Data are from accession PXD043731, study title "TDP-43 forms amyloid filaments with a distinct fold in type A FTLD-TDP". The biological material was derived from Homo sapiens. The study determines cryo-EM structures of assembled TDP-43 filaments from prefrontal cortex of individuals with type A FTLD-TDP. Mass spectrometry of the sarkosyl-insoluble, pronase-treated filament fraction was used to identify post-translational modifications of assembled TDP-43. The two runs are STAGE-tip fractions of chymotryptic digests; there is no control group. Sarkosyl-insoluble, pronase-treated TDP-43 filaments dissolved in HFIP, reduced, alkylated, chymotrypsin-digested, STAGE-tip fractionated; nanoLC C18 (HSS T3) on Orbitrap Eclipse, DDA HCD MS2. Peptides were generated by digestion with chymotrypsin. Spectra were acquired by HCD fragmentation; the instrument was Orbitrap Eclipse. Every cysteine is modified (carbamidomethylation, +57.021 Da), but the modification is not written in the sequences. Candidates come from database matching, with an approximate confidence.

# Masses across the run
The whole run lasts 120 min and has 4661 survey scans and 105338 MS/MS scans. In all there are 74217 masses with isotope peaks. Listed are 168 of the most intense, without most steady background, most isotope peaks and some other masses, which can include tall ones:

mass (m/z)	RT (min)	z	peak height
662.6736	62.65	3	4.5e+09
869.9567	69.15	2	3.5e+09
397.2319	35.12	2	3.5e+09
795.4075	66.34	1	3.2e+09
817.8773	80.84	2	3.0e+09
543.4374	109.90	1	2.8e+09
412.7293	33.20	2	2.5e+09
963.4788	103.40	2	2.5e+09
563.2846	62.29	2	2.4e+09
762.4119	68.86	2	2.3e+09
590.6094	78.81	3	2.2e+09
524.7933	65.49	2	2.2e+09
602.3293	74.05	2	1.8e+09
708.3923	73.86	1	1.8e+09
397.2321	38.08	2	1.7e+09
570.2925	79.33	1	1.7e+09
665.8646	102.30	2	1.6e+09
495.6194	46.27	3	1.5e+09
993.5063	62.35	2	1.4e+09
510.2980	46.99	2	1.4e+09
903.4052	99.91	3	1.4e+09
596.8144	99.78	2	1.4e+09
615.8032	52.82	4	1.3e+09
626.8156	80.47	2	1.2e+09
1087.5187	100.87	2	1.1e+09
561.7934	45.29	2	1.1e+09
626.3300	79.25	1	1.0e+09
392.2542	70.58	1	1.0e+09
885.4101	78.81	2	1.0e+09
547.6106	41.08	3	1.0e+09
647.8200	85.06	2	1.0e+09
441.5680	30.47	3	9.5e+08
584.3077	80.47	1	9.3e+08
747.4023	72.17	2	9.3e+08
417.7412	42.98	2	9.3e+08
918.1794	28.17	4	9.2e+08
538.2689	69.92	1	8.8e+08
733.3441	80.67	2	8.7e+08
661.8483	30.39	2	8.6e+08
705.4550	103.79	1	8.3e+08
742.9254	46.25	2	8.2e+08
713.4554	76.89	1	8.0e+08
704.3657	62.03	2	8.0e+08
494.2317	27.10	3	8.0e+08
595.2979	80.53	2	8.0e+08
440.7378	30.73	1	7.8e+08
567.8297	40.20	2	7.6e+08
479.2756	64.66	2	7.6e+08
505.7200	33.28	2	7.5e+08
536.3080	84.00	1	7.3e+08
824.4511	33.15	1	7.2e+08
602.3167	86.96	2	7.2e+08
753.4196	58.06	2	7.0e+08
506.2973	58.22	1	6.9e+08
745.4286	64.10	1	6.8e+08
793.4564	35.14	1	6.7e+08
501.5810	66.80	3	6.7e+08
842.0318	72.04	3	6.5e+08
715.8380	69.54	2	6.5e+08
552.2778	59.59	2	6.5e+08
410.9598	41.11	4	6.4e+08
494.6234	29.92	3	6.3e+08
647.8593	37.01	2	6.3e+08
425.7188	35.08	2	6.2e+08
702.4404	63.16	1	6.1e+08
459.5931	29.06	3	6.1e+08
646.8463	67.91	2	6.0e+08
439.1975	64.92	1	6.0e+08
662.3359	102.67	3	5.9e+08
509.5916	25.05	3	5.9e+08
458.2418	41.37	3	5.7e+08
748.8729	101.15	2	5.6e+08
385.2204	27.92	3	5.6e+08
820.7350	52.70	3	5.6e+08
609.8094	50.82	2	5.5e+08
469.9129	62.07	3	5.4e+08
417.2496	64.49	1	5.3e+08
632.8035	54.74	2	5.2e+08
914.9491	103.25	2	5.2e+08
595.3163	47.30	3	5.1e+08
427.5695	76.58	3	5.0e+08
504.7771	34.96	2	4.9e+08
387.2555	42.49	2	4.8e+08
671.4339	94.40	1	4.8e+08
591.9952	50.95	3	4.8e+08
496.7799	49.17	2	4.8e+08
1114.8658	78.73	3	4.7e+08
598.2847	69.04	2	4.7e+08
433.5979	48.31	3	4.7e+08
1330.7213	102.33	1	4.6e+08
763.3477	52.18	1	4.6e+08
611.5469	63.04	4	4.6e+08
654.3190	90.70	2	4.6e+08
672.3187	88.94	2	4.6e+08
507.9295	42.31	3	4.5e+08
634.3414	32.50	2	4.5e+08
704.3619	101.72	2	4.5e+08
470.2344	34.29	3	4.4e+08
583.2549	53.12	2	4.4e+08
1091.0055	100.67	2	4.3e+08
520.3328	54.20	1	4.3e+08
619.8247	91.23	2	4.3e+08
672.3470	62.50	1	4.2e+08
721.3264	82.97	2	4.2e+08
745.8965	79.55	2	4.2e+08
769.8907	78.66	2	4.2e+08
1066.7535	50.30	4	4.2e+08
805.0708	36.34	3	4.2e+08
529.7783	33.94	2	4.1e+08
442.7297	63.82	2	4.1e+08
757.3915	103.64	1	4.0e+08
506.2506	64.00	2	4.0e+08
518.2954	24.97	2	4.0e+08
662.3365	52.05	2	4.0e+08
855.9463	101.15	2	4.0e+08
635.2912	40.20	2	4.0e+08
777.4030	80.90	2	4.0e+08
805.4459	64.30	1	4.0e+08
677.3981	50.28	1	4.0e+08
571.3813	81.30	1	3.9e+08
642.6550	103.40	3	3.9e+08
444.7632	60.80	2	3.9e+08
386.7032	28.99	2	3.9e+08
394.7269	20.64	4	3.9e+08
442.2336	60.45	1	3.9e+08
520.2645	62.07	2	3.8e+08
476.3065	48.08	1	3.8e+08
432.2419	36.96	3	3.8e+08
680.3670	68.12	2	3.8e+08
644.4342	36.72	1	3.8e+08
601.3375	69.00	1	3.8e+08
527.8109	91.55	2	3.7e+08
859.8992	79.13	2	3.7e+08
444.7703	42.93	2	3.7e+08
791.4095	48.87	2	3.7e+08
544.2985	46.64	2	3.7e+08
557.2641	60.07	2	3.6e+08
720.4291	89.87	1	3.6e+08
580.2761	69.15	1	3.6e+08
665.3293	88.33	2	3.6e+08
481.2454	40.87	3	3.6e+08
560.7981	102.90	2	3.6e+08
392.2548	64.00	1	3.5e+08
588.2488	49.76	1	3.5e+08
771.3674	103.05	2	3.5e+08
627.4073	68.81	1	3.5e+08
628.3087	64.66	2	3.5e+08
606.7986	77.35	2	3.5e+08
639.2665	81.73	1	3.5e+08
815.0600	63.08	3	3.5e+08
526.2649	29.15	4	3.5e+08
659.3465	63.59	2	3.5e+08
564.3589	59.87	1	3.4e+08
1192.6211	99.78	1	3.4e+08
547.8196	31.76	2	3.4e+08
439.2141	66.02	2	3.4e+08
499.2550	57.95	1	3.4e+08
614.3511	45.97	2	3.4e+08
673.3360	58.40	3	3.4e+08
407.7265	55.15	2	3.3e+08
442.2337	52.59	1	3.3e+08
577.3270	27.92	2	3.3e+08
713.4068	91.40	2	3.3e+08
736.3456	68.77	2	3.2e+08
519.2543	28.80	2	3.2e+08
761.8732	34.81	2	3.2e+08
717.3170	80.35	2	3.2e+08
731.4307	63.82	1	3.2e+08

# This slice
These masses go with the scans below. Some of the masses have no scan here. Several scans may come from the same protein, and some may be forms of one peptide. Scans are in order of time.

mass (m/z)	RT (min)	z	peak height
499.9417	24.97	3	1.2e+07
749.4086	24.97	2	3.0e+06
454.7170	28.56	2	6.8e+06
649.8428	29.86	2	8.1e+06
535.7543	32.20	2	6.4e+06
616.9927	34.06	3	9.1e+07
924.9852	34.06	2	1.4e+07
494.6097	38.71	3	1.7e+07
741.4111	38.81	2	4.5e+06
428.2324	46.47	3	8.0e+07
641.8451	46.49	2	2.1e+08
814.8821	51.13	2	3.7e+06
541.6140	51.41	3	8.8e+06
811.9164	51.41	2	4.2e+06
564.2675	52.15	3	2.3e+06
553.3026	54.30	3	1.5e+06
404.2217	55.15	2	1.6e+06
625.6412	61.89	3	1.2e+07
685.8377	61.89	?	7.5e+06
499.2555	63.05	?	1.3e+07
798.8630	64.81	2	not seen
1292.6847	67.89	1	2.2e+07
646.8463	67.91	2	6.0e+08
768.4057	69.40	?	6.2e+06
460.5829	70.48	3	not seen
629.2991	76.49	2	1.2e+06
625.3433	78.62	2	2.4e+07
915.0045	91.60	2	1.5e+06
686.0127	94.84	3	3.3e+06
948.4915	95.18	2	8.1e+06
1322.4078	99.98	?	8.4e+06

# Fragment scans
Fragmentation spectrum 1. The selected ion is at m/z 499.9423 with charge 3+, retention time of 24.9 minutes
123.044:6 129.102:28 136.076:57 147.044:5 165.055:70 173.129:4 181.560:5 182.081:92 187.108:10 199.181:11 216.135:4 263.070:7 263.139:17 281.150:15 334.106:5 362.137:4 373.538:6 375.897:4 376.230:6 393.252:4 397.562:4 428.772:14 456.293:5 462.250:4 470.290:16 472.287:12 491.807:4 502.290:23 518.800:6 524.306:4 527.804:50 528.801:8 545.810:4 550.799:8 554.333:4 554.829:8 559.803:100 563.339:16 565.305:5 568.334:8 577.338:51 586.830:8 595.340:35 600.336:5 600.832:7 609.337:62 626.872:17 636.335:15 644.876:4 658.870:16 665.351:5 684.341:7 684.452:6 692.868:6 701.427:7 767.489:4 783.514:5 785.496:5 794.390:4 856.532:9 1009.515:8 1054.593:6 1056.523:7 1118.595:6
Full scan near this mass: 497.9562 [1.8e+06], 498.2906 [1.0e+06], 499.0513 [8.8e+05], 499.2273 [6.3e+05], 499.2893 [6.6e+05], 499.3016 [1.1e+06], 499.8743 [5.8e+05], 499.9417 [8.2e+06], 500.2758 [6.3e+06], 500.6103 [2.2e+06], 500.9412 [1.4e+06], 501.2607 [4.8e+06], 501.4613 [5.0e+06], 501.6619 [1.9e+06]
Peak annotations:
y1: 182.081
y2: 281.150
b6: 684.452
b7: 785.496
b7++: 393.252
b8: 856.532
b8++: 428.772
b9++: 502.290
b10: 1118.595
b10++: 559.803
b11++: 609.337
b12++: 658.870
y2-H2O: 263.139
b7-H2O: 767.489
b10-CH4SO: 1054.593
b10-H2O++: 550.799
b11-H2O++: 600.336
int M[+15.9949]D: 263.070
int AM[+15.9949]D: 334.106
int M[+15.9949]DV: 362.137
immonium Y: 136.076
b11-H2O++ 13C: 600.832
Leading candidate: AKRKTVTAM[+15.9949]DVVY (99%)

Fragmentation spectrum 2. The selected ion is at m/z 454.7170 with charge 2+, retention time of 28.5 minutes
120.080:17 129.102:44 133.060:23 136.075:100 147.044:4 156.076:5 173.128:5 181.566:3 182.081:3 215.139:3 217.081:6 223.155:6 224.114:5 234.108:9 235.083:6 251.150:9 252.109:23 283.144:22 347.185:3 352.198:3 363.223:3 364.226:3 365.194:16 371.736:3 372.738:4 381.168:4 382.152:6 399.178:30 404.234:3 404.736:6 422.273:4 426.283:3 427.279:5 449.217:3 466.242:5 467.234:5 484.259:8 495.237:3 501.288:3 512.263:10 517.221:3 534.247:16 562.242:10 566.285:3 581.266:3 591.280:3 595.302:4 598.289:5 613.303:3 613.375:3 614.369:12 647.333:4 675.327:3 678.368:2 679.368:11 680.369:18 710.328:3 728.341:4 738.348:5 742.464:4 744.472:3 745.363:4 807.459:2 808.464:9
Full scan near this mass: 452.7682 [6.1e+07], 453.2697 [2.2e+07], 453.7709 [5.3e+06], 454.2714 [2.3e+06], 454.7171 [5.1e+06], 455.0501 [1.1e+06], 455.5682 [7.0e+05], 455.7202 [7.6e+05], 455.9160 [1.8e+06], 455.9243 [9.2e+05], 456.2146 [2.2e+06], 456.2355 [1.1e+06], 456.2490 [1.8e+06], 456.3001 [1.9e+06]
Peak annotations:
y1: 133.060
y2: 234.108
y4: 484.259
y5: 598.289
y6: 745.363
b4: 562.242
b5: 675.327
y2-NH3: 217.081
y4-H2O: 466.242
y5-NH3: 581.266
y6-NH3: 728.341
a2: 283.144
a4: 534.247
a5: 647.333
int HIT: 352.198
int NHI: 365.194
int FNH: 399.178
int FNHI: 512.263
immonium F: 120.080
immonium Y: 136.075
Leading candidate: YFNHITN (99%)

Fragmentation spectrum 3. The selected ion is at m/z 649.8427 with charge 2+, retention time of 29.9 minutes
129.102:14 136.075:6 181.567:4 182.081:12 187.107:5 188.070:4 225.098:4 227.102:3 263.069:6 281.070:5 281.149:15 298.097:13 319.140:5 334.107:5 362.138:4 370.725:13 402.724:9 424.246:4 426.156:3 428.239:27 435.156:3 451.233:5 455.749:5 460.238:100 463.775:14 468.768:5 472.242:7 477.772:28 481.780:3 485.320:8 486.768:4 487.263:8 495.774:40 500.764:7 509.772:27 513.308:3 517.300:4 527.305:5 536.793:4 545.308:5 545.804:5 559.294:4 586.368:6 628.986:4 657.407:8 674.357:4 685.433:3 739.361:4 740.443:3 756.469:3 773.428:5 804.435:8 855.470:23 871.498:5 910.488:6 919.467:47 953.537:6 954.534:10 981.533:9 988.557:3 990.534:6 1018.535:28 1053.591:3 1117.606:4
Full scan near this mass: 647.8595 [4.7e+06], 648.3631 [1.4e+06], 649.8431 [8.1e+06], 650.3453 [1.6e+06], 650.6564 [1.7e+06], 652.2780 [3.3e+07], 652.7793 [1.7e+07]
Against scan 1, the neutral mass is about 199.13 Da lighter. Shared peaks include that scan's y1 and y2. Moved by the same mass, divided by the ion's charge: scan 1's b6 to 485.320 (b4 here), b7 to 586.368 (b5 here), b8 to 657.407 (b6 here), b9++ to 402.724 (b7++ here), b10 to 919.467 (b8 here).
Peak annotations:
y1: 182.081
y2: 281.149
b4: 485.320
b5: 586.368
b6: 657.407
b7: 804.435
b7++: 402.724
b8: 919.467
b8++: 460.238
b9: 1018.535
b9++: 509.772
b10: 1117.606
b7-CH4SO: 740.443
b8-CH4SO: 855.470
b8-H2O++: 451.233
b9-CH4SO: 954.534
b9-H2O++: 500.764
int M[+15.9949]D: 263.069
int AM[+15.9949]D: 334.107
int M[+15.9949]DV: 362.138
int TAM[+15.9949]D: 435.156
immonium Y: 136.075
Leading candidate: RKTVTAM[+15.9949]DVVY (99%)

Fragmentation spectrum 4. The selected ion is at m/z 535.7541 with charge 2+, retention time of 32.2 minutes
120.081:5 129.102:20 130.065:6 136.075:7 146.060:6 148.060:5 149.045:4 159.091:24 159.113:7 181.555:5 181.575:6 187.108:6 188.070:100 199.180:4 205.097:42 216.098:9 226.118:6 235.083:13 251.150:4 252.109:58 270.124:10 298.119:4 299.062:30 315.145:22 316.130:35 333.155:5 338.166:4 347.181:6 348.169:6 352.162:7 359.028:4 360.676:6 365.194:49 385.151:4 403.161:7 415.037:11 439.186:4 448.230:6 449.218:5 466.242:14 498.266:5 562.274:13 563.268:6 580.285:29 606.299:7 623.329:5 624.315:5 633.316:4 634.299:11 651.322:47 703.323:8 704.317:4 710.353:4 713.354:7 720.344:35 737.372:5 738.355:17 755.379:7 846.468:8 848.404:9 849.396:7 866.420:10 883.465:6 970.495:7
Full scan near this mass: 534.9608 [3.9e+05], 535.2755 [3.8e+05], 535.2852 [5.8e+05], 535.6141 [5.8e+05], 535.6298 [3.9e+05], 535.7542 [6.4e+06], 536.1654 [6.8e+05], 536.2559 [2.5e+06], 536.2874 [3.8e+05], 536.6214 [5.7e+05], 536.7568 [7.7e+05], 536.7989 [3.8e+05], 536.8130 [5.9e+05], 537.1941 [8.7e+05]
Peak annotations:
y1: 205.097
y2: 333.155
b2: 252.109
b3: 365.194
b4: 466.242
b5: 580.285
b6: 651.322
b7: 738.355
b8: 866.420
y2-H2O: 315.145
y2-NH3: 316.130
y3-NH3: 403.161
b2-NH3: 235.083
b3-H2O: 347.181
b3-NH3: 348.169
b4-H2O: 448.230
b4-NH3: 449.218
b5-H2O: 562.274
b6-H2O: 633.316
b6-NH3: 634.299
b7-H2O: 720.344
b7-H2O++: 360.676
b8-H2O: 848.404
a6: 623.329
int TN: 216.098
int HI: 251.150
immonium W: 159.091
Leading candidate: NHITNASQW (99%)

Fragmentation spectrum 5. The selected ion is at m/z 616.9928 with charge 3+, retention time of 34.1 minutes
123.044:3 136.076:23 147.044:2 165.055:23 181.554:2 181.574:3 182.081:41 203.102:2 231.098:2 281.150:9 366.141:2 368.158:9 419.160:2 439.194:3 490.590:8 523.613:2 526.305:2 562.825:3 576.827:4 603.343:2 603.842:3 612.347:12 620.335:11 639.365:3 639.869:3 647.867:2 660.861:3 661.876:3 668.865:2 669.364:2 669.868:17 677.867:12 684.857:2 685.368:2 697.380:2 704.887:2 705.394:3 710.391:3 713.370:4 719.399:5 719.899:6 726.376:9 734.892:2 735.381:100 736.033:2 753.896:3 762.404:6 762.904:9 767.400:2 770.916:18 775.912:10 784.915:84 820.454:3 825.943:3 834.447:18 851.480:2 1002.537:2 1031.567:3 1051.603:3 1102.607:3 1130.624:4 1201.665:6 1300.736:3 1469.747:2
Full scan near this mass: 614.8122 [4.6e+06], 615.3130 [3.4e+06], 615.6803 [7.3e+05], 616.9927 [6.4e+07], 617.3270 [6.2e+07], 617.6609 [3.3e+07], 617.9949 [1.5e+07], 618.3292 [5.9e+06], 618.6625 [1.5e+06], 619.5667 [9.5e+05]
Against scan 1, the neutral mass is about 351.15 Da heavier. Shared peaks include that scan's y1 and y2. Shifted by that mass, divided by the ion's charge: scan 1's b9++ to 677.867 (b12++ here), b10 to 1469.747 (b13 here), b10++ to 735.381 (b13++ here), b11++ to 784.915 (b14++ here), b12++ to 834.447 (b15++ here).
Peak annotations:
y1: 182.081
y2: 281.150
b2: 231.098
b3: 368.158
b4: 439.194
b7: 851.480
b9: 1051.603
b9++: 526.305
b10++: 576.827
b11++: 612.347
b12++: 677.867
b13: 1469.747
b13++: 735.381
b14++: 784.915
b15++: 834.447
y12-NH3++: 697.380
b11-H2O++: 603.343
b12-H2O++: 668.865
b13-H2O++: 726.376
b14-H2O++: 775.912
b15-NH3++: 825.943
a2: 203.102
int TAMD: 419.160
immonium Y: 136.076
b11-H2O++ 13C: 603.842
b12-H2O++ 13C: 669.364
Leading candidate: TEHAKRKTVTAMDVVY (99%)

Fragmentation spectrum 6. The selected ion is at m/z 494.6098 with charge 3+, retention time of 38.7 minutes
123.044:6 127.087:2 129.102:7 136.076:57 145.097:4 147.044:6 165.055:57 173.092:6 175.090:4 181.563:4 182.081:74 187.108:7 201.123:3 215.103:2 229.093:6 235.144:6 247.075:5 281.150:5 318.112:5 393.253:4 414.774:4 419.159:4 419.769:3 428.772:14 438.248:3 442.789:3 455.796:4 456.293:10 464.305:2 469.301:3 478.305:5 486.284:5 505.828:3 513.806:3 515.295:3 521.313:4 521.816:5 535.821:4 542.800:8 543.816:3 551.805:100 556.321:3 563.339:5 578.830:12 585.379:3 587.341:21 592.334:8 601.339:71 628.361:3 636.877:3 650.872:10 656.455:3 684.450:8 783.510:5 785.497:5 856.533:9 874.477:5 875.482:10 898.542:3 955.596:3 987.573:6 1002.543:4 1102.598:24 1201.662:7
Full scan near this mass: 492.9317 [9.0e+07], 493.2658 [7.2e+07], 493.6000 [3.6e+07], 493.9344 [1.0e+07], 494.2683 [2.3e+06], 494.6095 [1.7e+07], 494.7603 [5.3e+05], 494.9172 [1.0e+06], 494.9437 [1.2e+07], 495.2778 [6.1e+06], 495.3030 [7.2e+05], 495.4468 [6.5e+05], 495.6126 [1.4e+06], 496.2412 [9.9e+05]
Relative to scan 1, the neutral mass is about 16.00 Da lighter. Shared peaks include scan 1's b6, b7, b7++, b8, b8++, y1 and y2. Shifted by that mass, divided by the ion's charge: that scan's b10 to 1102.598, b10++ to 551.805, b11++ to 601.339, b12++ to 650.872.
Peak annotations:
y1: 182.081
y2: 281.150
b5: 585.379
b6: 684.450
b7: 785.497
b7++: 393.253
b8: 856.533
b8++: 428.772
b9: 987.573
b10: 1102.598
b10++: 551.805
b11: 1201.662
b11++: 601.339
b12++: 650.872
b8-H2O++: 419.769
b10-H2O++: 542.800
b11-H2O++: 592.334
a6: 656.455
int TA-CO: 145.097
int TA: 173.092
int DV-CO: 187.108
int TV: 201.123
int DV: 215.103
int MD: 247.075
int AMD: 318.112
int TAMD: 419.159
immonium Y: 136.076
Leading candidate: AKRKTVTAMDVVY (99%)

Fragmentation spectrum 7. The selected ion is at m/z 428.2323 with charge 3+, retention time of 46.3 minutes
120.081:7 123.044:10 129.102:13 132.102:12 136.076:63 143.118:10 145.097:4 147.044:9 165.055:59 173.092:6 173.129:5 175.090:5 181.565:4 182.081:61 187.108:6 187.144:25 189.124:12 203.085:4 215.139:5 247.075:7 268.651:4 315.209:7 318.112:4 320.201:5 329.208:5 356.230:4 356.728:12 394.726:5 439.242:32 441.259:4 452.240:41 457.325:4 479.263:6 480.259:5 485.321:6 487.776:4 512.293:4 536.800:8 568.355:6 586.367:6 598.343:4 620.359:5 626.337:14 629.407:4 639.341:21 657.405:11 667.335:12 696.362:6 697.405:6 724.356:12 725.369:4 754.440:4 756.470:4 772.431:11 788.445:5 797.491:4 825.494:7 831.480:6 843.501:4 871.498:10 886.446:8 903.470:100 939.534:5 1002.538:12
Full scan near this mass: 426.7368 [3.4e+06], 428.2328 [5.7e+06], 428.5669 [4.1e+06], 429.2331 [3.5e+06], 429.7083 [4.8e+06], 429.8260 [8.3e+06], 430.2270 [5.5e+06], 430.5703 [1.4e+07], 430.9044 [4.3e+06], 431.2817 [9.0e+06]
Against scan 3, this peptide measures about 16.00 Da lighter. The peaks in common include that scan's b4, b5, b6 and y1. Shifted by that mass, divided by the ion's charge: scan 3's b7 to 788.445, b7++ to 394.726, b8 to 903.470, b8++ to 452.240, b9 to 1002.538.
Peak annotations:
y1: 182.081
b4: 485.321
b5: 586.367
b6: 657.405
b6++: 329.208
b7: 788.445
b7++: 394.726
b8: 903.470
b8++: 452.240
b9: 1002.538
b5-H2O: 568.355
b6-H2O++: 320.201
b8-NH3: 886.446
a4: 457.325
a6: 629.407
int TA-CO: 145.097
int TA: 173.092
int AM-CO: 175.090
int AM: 203.085
int MD: 247.075
int AMD: 318.112
immonium Y: 136.076
Leading candidate: RKTVTAMDVVY (99%)

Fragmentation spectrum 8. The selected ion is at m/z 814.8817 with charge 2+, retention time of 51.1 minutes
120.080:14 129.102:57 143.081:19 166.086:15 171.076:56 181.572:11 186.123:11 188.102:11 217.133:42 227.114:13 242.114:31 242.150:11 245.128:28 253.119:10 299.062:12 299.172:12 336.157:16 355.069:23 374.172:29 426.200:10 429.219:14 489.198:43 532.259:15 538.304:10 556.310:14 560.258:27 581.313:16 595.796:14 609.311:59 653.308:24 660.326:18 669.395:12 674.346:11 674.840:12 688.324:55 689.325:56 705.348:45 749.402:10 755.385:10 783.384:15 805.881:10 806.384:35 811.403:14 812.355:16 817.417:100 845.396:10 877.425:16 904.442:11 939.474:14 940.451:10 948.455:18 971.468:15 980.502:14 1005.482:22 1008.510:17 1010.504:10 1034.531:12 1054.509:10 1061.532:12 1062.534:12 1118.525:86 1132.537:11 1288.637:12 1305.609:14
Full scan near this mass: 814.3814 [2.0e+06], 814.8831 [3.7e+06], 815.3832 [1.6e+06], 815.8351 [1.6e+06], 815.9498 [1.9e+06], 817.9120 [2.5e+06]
Peak annotations:
y1: 166.086
y2: 253.119
y7: 812.355
y8: 940.451
b4: 429.219
b5: 560.258
b6: 688.324
b2-NH3: 227.114
a6: 660.326
prec-NH3++: 805.881
immonium F: 120.080
b6 13C: 689.325
prec-NH3++ 13C: 806.384
Leading candidate: SRGQMQKPFEDASF selected as M+1 (85%); else another sequence or form (15%)

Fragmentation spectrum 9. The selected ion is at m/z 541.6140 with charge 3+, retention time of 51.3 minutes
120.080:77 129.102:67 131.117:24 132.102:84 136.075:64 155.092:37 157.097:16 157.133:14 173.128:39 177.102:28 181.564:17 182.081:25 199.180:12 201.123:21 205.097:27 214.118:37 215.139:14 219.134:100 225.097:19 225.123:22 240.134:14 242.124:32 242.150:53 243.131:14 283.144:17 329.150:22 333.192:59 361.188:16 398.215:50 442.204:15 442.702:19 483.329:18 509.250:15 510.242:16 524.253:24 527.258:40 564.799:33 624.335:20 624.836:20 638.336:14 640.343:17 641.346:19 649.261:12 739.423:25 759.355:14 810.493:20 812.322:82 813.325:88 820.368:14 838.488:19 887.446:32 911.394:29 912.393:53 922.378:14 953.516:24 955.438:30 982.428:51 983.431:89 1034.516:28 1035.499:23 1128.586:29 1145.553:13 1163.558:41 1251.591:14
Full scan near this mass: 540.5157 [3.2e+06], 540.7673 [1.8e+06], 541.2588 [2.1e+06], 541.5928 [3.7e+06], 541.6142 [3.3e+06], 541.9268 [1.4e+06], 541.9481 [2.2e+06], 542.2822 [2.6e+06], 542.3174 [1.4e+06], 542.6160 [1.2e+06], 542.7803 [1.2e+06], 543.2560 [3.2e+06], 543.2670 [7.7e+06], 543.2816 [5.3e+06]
Peak annotations:
y1: 132.102
y2: 219.134
b2: 242.150
b4: 483.329
b10: 1128.586
b10++: 564.799
b11++: 638.336
y2-H2O: 201.123
b2-NH3: 225.123
immonium F: 120.080
Leading candidate: IQKIKSGEEDFESL (90%)

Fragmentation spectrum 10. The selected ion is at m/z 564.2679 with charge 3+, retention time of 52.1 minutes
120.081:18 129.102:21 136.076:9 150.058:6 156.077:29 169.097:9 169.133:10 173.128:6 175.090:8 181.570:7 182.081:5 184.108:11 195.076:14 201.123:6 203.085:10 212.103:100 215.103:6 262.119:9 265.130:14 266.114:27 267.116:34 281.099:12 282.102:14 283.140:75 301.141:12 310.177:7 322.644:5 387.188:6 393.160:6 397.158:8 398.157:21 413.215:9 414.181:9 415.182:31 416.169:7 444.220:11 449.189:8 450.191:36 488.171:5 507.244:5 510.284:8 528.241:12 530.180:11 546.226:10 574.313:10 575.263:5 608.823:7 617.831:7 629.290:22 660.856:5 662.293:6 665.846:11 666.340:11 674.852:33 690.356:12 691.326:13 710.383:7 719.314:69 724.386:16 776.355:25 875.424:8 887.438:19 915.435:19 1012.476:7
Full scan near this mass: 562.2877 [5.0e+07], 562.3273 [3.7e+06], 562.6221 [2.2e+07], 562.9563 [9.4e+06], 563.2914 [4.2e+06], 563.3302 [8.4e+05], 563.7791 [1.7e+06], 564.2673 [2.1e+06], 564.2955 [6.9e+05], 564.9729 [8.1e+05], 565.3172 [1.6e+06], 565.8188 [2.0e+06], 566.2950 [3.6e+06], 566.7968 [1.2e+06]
Peak annotations:
y1: 156.077
y4: 413.215
y5: 528.241
y6: 629.290
y7: 776.355
y8: 875.424
b4: 444.220
b5: 575.263
b6: 662.293
b7: 719.314
b9: 915.435
b6-H2O++: 322.644
a9: 887.438
immonium F: 120.081
Leading candidate: RTGEMSGPVFTDSGIH (99%)

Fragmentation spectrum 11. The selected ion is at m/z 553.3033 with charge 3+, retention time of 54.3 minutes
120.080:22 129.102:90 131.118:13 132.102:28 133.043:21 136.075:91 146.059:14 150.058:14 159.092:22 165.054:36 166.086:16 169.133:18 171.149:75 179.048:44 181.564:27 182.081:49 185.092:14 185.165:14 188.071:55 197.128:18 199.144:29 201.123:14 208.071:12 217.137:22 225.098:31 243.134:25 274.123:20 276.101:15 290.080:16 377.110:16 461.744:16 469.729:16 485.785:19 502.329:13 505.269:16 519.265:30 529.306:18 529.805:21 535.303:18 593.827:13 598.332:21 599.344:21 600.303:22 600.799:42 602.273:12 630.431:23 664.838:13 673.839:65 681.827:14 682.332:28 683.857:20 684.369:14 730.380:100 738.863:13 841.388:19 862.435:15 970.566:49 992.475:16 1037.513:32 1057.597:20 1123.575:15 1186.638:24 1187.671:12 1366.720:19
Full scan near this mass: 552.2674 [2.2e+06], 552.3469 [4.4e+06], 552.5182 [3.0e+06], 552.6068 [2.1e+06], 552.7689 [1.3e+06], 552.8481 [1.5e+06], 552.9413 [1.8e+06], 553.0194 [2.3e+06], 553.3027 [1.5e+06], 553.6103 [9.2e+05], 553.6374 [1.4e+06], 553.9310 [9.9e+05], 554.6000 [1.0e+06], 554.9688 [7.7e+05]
Peak annotations:
y1: 132.102
y4: 502.329
y5: 630.431
y8: 970.566
y8++: 485.785
y9: 1057.597
y9++: 529.306
y10: 1186.638
y10++: 593.827
y11++: 673.839
y12++: 730.380
b2: 199.144
y11-H2O++: 664.838
a2: 171.149
int CES: 377.110
immonium C(cam): 133.043
y9++ 13C: 529.805
Leading candidate: VVLCESPQDKRTLL (99%)

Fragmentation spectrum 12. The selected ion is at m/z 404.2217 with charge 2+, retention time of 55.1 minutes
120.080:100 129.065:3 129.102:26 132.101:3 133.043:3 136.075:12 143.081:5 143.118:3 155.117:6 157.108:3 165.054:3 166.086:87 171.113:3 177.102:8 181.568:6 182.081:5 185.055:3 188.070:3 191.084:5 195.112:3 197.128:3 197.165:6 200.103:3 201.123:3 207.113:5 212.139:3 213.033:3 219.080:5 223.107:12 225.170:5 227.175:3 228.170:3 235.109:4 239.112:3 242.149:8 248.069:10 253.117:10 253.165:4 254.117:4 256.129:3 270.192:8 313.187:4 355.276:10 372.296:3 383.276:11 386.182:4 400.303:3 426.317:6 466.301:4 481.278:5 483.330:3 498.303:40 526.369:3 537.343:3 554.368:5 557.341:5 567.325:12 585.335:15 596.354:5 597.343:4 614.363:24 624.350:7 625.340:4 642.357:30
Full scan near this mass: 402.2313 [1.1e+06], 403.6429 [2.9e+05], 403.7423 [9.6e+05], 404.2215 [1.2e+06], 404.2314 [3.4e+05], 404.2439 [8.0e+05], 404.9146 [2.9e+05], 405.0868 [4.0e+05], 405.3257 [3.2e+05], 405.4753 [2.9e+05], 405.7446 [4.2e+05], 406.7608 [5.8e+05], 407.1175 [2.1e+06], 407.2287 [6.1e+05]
Peak annotations:
y1: 166.086
y2: 223.107
b2: 270.192
b3: 383.276
b4: 498.303
b5: 585.335
b6: 642.357
b2-NH3: 253.165
b4-NH3: 481.278
b5-H2O: 567.325
b6-H2O: 624.350
a5: 557.341
a6: 614.363
int LL: 227.175
immonium F: 120.080
Leading candidate: RLLDSGF (75%); else another sequence or form (25%)

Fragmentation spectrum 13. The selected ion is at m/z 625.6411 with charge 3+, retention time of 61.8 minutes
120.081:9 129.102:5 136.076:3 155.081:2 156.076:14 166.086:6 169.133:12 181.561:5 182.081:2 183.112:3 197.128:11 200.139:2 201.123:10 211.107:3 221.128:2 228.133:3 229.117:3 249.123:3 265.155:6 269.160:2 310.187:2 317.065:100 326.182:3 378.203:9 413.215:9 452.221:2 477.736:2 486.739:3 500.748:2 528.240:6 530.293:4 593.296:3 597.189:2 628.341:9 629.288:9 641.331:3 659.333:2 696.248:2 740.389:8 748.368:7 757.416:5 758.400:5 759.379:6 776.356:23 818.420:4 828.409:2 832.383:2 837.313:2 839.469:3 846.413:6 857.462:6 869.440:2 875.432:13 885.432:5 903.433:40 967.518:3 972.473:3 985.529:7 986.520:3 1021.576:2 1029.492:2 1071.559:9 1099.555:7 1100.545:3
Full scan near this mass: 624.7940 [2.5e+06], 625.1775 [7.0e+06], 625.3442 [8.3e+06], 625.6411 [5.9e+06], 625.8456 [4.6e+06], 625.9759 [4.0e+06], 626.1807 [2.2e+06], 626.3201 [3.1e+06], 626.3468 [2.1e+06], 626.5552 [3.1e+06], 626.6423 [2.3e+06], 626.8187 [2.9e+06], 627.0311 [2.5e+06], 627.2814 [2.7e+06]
Compared with scan 10, this peptide measures about 184.12 Da heavier. Shared peaks include that scan's y1, y4, y5, y6, y7 and y8. Moved by the same mass: scan 10's b4 to 628.341 (b6 here), b5 to 759.379 (b7 here), b6 to 846.413 (b8 here), b7 to 903.433 (b9 here), b9 to 1099.555 (b11 here).
Peak annotations:
y1: 156.076
y2: 269.160
y3: 326.182
y4: 413.215
y5: 528.240
y6: 629.288
y7: 776.356
y8: 875.432
y9: 972.473
y9++: 486.739
y10: 1029.492
b6: 628.341
b7: 759.379
b8: 846.413
b9: 903.433
b9++: 452.221
b10++: 500.748
b11: 1099.555
y9-H2O++: 477.736
b8-H2O: 828.409
a8: 818.420
a11: 1071.559
immonium F: 120.081
Leading candidate: ALRTGEMSGPVFTDSGIH (99%)

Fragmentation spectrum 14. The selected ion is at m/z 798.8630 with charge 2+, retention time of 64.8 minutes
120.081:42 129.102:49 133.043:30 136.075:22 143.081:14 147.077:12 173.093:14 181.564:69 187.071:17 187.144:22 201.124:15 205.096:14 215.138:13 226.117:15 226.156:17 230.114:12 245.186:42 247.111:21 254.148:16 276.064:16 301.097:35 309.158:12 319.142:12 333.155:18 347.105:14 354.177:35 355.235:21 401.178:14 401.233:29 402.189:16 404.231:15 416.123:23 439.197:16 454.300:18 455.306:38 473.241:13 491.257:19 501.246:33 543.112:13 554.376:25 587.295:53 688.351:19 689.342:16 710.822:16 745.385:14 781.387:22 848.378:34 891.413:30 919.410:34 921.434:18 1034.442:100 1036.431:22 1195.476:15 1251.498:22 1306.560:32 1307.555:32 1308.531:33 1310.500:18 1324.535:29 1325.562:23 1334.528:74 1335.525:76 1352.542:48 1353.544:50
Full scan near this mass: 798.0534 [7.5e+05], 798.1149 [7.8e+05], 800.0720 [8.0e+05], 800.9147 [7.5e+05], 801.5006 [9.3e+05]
Peak annotations:
y2: 245.186
b3: 401.233
b5: 587.295
b6: 688.351
b7: 848.378
b8: 919.410
b9: 1034.442
b11: 1251.498
b12: 1352.542
b12-H2O: 1334.528
b12-NH3: 1335.525
a8: 891.413
int CAD: 347.105
immonium C(cam): 133.043
b12 13C: 1353.544
Leading candidate: RMLGETCADCGTIL (99%)

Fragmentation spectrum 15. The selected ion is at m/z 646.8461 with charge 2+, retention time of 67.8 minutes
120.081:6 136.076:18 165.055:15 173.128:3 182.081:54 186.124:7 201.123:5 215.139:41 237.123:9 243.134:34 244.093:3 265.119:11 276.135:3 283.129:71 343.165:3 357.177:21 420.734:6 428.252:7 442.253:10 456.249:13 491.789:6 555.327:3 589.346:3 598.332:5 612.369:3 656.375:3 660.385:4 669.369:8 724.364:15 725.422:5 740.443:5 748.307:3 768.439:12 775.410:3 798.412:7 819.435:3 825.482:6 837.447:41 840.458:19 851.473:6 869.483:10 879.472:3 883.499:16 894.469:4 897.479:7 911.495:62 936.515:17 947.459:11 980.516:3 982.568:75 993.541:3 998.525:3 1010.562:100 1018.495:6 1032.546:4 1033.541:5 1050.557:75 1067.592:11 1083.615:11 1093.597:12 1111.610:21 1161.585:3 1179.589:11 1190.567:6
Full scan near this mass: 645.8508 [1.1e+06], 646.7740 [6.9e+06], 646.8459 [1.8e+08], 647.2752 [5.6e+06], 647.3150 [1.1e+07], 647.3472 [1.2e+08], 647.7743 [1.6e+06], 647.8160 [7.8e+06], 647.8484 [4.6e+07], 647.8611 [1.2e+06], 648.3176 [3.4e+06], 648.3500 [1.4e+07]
Peak annotations:
y1: 182.081
y2: 283.129
y6: 724.364
y7: 837.447
y8: 936.515
y9: 1050.557
b2: 243.134
b3: 357.177
b4: 456.249
b7: 840.458
b7++: 420.734
b8: 911.495
b9: 1010.562
b10: 1111.610
y2-H2O: 265.119
y7-H2O: 819.435
y9-H2O: 1032.546
y9-NH3: 1033.541
y10-H2O: 1161.585
b8-NH3: 894.469
b9-NH3: 993.541
b10-H2O: 1093.597
a2: 215.139
a4: 428.252
a8: 883.499
a9: 982.568
a10: 1083.615
int VT-CO: 173.128
int VT: 201.123
int EN: 244.093
immonium Y: 136.076
Leading candidate: LENVIRDAVTY (99%)

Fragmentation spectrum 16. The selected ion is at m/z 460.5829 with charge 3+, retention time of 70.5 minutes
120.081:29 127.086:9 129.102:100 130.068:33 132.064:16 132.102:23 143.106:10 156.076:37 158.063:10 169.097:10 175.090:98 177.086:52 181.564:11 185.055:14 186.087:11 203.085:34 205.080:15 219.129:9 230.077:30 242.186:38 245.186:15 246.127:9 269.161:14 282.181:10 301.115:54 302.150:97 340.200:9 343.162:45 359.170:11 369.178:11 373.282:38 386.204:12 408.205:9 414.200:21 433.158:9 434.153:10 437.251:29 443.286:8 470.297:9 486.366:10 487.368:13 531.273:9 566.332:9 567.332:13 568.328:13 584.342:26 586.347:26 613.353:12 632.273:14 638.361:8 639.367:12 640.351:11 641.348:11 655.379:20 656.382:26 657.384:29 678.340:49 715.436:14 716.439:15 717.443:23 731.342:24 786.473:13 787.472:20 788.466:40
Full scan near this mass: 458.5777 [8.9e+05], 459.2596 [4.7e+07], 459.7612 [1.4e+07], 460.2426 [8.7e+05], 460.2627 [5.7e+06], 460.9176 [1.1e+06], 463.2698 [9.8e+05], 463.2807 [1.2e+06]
Peak annotations:
y1: 156.076
y2: 269.161
y3: 340.200
y4: 437.251
y4++: 219.129
b5: 632.273
b6: 731.342
a2: 246.127
Leading candidate: CLKDDVVLPALH (90%)

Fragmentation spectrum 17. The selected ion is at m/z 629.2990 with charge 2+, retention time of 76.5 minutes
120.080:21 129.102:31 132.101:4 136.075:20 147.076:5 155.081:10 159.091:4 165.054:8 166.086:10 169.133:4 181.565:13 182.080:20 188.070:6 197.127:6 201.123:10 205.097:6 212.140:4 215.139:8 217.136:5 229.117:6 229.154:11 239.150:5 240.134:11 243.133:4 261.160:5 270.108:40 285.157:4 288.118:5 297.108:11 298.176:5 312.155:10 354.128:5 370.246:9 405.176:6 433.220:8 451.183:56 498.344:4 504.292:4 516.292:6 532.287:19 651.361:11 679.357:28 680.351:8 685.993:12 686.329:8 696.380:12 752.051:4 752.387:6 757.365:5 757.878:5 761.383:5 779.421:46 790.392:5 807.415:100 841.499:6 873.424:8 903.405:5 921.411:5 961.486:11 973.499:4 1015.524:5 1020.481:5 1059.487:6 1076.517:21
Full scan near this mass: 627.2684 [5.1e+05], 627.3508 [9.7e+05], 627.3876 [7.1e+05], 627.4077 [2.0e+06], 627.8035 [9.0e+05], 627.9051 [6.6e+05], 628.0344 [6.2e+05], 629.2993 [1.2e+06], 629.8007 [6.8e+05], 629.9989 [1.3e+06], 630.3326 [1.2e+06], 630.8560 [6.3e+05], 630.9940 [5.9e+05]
Peak annotations:
y1: 182.080
y2: 297.108
y3: 354.128
y4: 451.183
b3: 433.220
b4: 532.287
b5: 679.357
b6: 807.415
b8: 961.486
b9: 1076.517
b6-NH3: 790.392
b9-NH3: 1059.487
a4: 504.292
a5: 651.361
a6: 779.421
int PG: 155.081
int EV-CO: 201.123
int EV: 229.117
int PGD: 270.108
immonium F: 120.080
immonium Y: 136.075
Leading candidate: RFEVFQPGDY (99%)

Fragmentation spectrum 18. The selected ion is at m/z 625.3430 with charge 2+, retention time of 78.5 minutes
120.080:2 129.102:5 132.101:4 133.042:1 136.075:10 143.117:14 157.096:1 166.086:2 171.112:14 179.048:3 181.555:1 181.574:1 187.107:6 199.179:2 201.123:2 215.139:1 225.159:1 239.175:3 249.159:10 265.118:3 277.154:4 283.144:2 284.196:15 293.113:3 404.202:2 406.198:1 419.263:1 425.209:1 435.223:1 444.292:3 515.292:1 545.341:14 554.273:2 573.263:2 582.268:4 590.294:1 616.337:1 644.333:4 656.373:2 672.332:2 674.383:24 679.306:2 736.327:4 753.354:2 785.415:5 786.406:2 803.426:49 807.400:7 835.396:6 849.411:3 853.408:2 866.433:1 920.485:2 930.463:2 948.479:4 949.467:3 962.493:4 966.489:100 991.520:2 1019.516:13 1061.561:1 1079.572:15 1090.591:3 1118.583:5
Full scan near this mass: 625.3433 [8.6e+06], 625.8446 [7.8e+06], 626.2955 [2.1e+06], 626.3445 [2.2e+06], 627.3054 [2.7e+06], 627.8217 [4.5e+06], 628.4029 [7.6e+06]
Peak annotations:
y1: 132.101
y4: 444.292
y5: 545.341
y6: 674.383
y7: 803.426
y8: 966.489
y9: 1079.572
b2: 171.112
b3: 284.196
b8: 962.493
b9: 1019.516
b10: 1118.583
y6-H2O: 656.373
y7-H2O: 785.415
y8-H2O: 948.479
y8-NH3: 949.467
y9-H2O: 1061.561
a2: 143.117
a9: 991.520
a10: 1090.591
prec-H2O++: 616.337
int GV-CO: 129.102
int GV: 157.096
int IY-CO: 249.159
int YE-CO: 265.118
int IY: 277.154
int YE: 293.113
int IYE: 406.198
immonium Y: 136.075
Leading candidate: GLIYEETRGVL (99%)

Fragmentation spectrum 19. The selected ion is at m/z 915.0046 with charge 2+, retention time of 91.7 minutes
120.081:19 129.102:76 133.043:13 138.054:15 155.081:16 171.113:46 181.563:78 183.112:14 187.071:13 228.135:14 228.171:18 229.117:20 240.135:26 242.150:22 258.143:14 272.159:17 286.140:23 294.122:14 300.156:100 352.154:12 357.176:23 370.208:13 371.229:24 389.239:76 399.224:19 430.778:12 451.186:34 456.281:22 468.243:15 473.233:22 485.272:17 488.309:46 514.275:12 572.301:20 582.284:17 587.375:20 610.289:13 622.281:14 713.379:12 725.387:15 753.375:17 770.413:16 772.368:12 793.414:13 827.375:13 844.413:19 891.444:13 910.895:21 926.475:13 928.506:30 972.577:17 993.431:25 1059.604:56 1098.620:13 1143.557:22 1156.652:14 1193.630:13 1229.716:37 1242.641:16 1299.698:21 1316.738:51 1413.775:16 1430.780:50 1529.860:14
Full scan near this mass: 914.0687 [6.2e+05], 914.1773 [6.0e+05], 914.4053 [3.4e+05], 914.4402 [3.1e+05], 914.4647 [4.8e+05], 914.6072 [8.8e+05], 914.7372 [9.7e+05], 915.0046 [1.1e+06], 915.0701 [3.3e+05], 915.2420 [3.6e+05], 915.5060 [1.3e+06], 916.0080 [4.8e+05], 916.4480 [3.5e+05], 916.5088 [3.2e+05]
Peak annotations:
y3: 389.239
y4: 488.309
y5: 587.375
y9: 972.577
y10: 1059.604
y12: 1229.716
y13: 1316.738
y14: 1430.780
y15: 1529.860
b2: 171.113
b3: 300.156
b4: 399.224
b8: 770.413
b12: 1143.557
b13: 1242.641
y3-H2O: 371.229
y13-NH3: 1299.698
y14-NH3: 1413.775
b6-H2O: 582.284
b8-NH3: 753.375
b10-H2O: 926.475
a3: 272.159
int GE: 187.071
int QV: 228.135
int VK: 228.171
int EV: 229.117
int KE-H2O: 240.135
int KE: 258.143
int GEV: 286.140
int VVKE: 456.281
Leading candidate: LGEVNSGISSAQVVVKEL (99%)

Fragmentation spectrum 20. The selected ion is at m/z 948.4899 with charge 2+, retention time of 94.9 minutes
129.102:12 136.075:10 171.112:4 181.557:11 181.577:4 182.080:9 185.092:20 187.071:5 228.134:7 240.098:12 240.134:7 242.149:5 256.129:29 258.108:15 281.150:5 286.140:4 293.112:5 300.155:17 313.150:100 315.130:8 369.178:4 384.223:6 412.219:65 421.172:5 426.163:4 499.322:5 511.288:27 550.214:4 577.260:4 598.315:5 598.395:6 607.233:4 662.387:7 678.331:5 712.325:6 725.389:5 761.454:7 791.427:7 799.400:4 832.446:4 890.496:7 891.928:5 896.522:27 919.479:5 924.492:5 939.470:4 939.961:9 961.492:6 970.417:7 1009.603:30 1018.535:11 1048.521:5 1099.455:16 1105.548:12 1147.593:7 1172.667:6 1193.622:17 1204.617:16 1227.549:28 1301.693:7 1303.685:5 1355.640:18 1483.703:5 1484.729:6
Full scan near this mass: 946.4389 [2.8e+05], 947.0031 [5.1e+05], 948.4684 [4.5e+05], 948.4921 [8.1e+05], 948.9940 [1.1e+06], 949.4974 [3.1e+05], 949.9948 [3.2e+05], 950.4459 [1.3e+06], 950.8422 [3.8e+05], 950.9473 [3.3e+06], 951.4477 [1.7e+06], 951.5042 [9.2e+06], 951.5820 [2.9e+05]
Peak annotations:
y1: 182.080
y2: 281.150
b2: 185.092
b3: 256.129
b4: 313.150
b5: 412.219
b6: 511.288
b7: 598.315
b10: 896.522
b11: 1009.603
b12: 1172.667
y5-H2O: 577.260
a3: 228.134
a5: 384.223
int EG: 187.071
int EQ-H2O: 240.098
int EQ: 258.108
int EGV: 286.140
int YE: 293.112
int QEG: 315.130
int YEQ: 421.172
int YEQE: 550.214
immonium Y: 136.075
Leading candidate: [+42.0106]-AAAGVVSGKIIYEQEGVY (99%)

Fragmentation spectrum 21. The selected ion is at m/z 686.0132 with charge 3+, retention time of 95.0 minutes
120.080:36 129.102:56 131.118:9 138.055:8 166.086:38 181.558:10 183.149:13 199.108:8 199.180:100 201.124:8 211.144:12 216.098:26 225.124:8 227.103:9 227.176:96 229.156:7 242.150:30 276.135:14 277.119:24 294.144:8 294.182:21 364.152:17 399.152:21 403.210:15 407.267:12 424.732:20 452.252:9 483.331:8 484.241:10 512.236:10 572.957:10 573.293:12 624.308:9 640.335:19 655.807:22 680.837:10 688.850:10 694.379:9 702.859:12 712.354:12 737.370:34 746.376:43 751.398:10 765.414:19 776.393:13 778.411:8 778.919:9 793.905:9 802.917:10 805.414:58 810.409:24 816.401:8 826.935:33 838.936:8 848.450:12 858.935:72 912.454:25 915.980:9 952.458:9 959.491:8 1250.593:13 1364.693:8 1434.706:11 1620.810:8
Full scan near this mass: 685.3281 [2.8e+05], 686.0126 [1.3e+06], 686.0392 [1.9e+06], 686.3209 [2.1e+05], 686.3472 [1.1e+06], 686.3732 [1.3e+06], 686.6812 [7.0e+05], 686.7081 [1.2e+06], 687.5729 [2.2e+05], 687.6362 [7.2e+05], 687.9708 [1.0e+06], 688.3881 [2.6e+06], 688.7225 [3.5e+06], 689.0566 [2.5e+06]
Peak annotations:
y1: 166.086
y2: 294.144
b2: 242.150
b4: 483.331
b12++: 702.859
b13++: 746.376
b14++: 802.917
y2-H2O: 276.135
y2-NH3: 277.119
y3-NH3: 364.152
b2-NH3: 225.124
b13-H2O++: 737.370
b14-H2O++: 793.905
immonium F: 120.080
Leading candidate: IQKIKSGEEDFESLASQF (90%)

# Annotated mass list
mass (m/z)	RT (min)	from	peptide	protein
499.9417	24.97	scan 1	AKRKTVTAM[+15.9949]DVVY	H4C1
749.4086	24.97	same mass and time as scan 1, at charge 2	AKRKTVTAM[+15.9949]DVVY	H4C1
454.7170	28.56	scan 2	YFNHITN	PIN1 (or a close relative)
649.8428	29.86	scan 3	RKTVTAM[+15.9949]DVVY	H4C1
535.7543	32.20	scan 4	NHITNASQW	PIN1
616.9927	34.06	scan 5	TEHAKRKTVTAMDVVY	H4C1
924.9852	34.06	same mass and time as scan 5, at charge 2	TEHAKRKTVTAMDVVY	H4C1
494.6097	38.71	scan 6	AKRKTVTAMDVVY	H4C1
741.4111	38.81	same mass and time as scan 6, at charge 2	AKRKTVTAMDVVY	H4C1
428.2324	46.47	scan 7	RKTVTAMDVVY	H4C1
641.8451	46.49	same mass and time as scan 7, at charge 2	RKTVTAMDVVY	H4C1
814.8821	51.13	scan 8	SRGQMQKPFEDASF selected as M+1	PIN1
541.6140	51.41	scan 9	IQKIKSGEEDFESL	PIN1
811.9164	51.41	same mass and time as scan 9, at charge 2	IQKIKSGEEDFESL	PIN1
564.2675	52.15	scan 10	RTGEMSGPVFTDSGIH	PIN1
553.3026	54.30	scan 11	VVLCESPQDKRTLL	TBC1D15
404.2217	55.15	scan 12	RLLDSGF (uncertain)	TBC1D15 (or a close relative), if the peptide is right
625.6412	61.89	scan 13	ALRTGEMSGPVFTDSGIH	PIN1
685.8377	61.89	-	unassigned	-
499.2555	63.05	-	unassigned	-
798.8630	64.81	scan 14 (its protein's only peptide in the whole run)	RMLGETCADCGTIL	ZNRD2 (rests on one peptide)
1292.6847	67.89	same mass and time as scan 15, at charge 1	LENVIRDAVTY	H4C1
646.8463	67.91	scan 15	LENVIRDAVTY	H4C1
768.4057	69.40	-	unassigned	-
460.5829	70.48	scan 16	CLKDDVVLPALH	TBC1D15
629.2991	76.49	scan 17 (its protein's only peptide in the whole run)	RFEVFQPGDY	HCN1 (or a close relative) (rests on one peptide)
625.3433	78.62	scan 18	GLIYEETRGVL	H4C1
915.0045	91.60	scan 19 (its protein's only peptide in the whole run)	LGEVNSGISSAQVVVKEL	AATK (rests on one peptide)
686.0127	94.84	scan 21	IQKIKSGEEDFESLASQF	PIN1
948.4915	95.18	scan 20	[+42.0106]-AAAGVVSGKIIYEQEGVY	TBC1D15
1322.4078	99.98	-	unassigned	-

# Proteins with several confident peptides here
- Scans 1, 3, 5, 6, 7, 15 and 18: 5 peptides of Histone H4 (H4C1, P62805). These scans cover residues 49-59 and 63-89 of its 103 residues.
- Scans 2, 4, 8, 9, 10, 13 and 21: 7 peptides of Peptidyl-prolyl cis-trans isomerase NIMA-interacting 1 (PIN1, Q13526). These scans cover residues 24-34, 93-110 and 126-157 of its 163 residues. 1 of the peptides could also come from a close relative.
- Scans 11, 16 and 20: 3 peptides of TBC1 domain family member 15 (TBC1D15, Q8TC07). These scans cover residues 2-19, 153-164 and 181-194 of its 691 residues. Scan 12 may belong here too.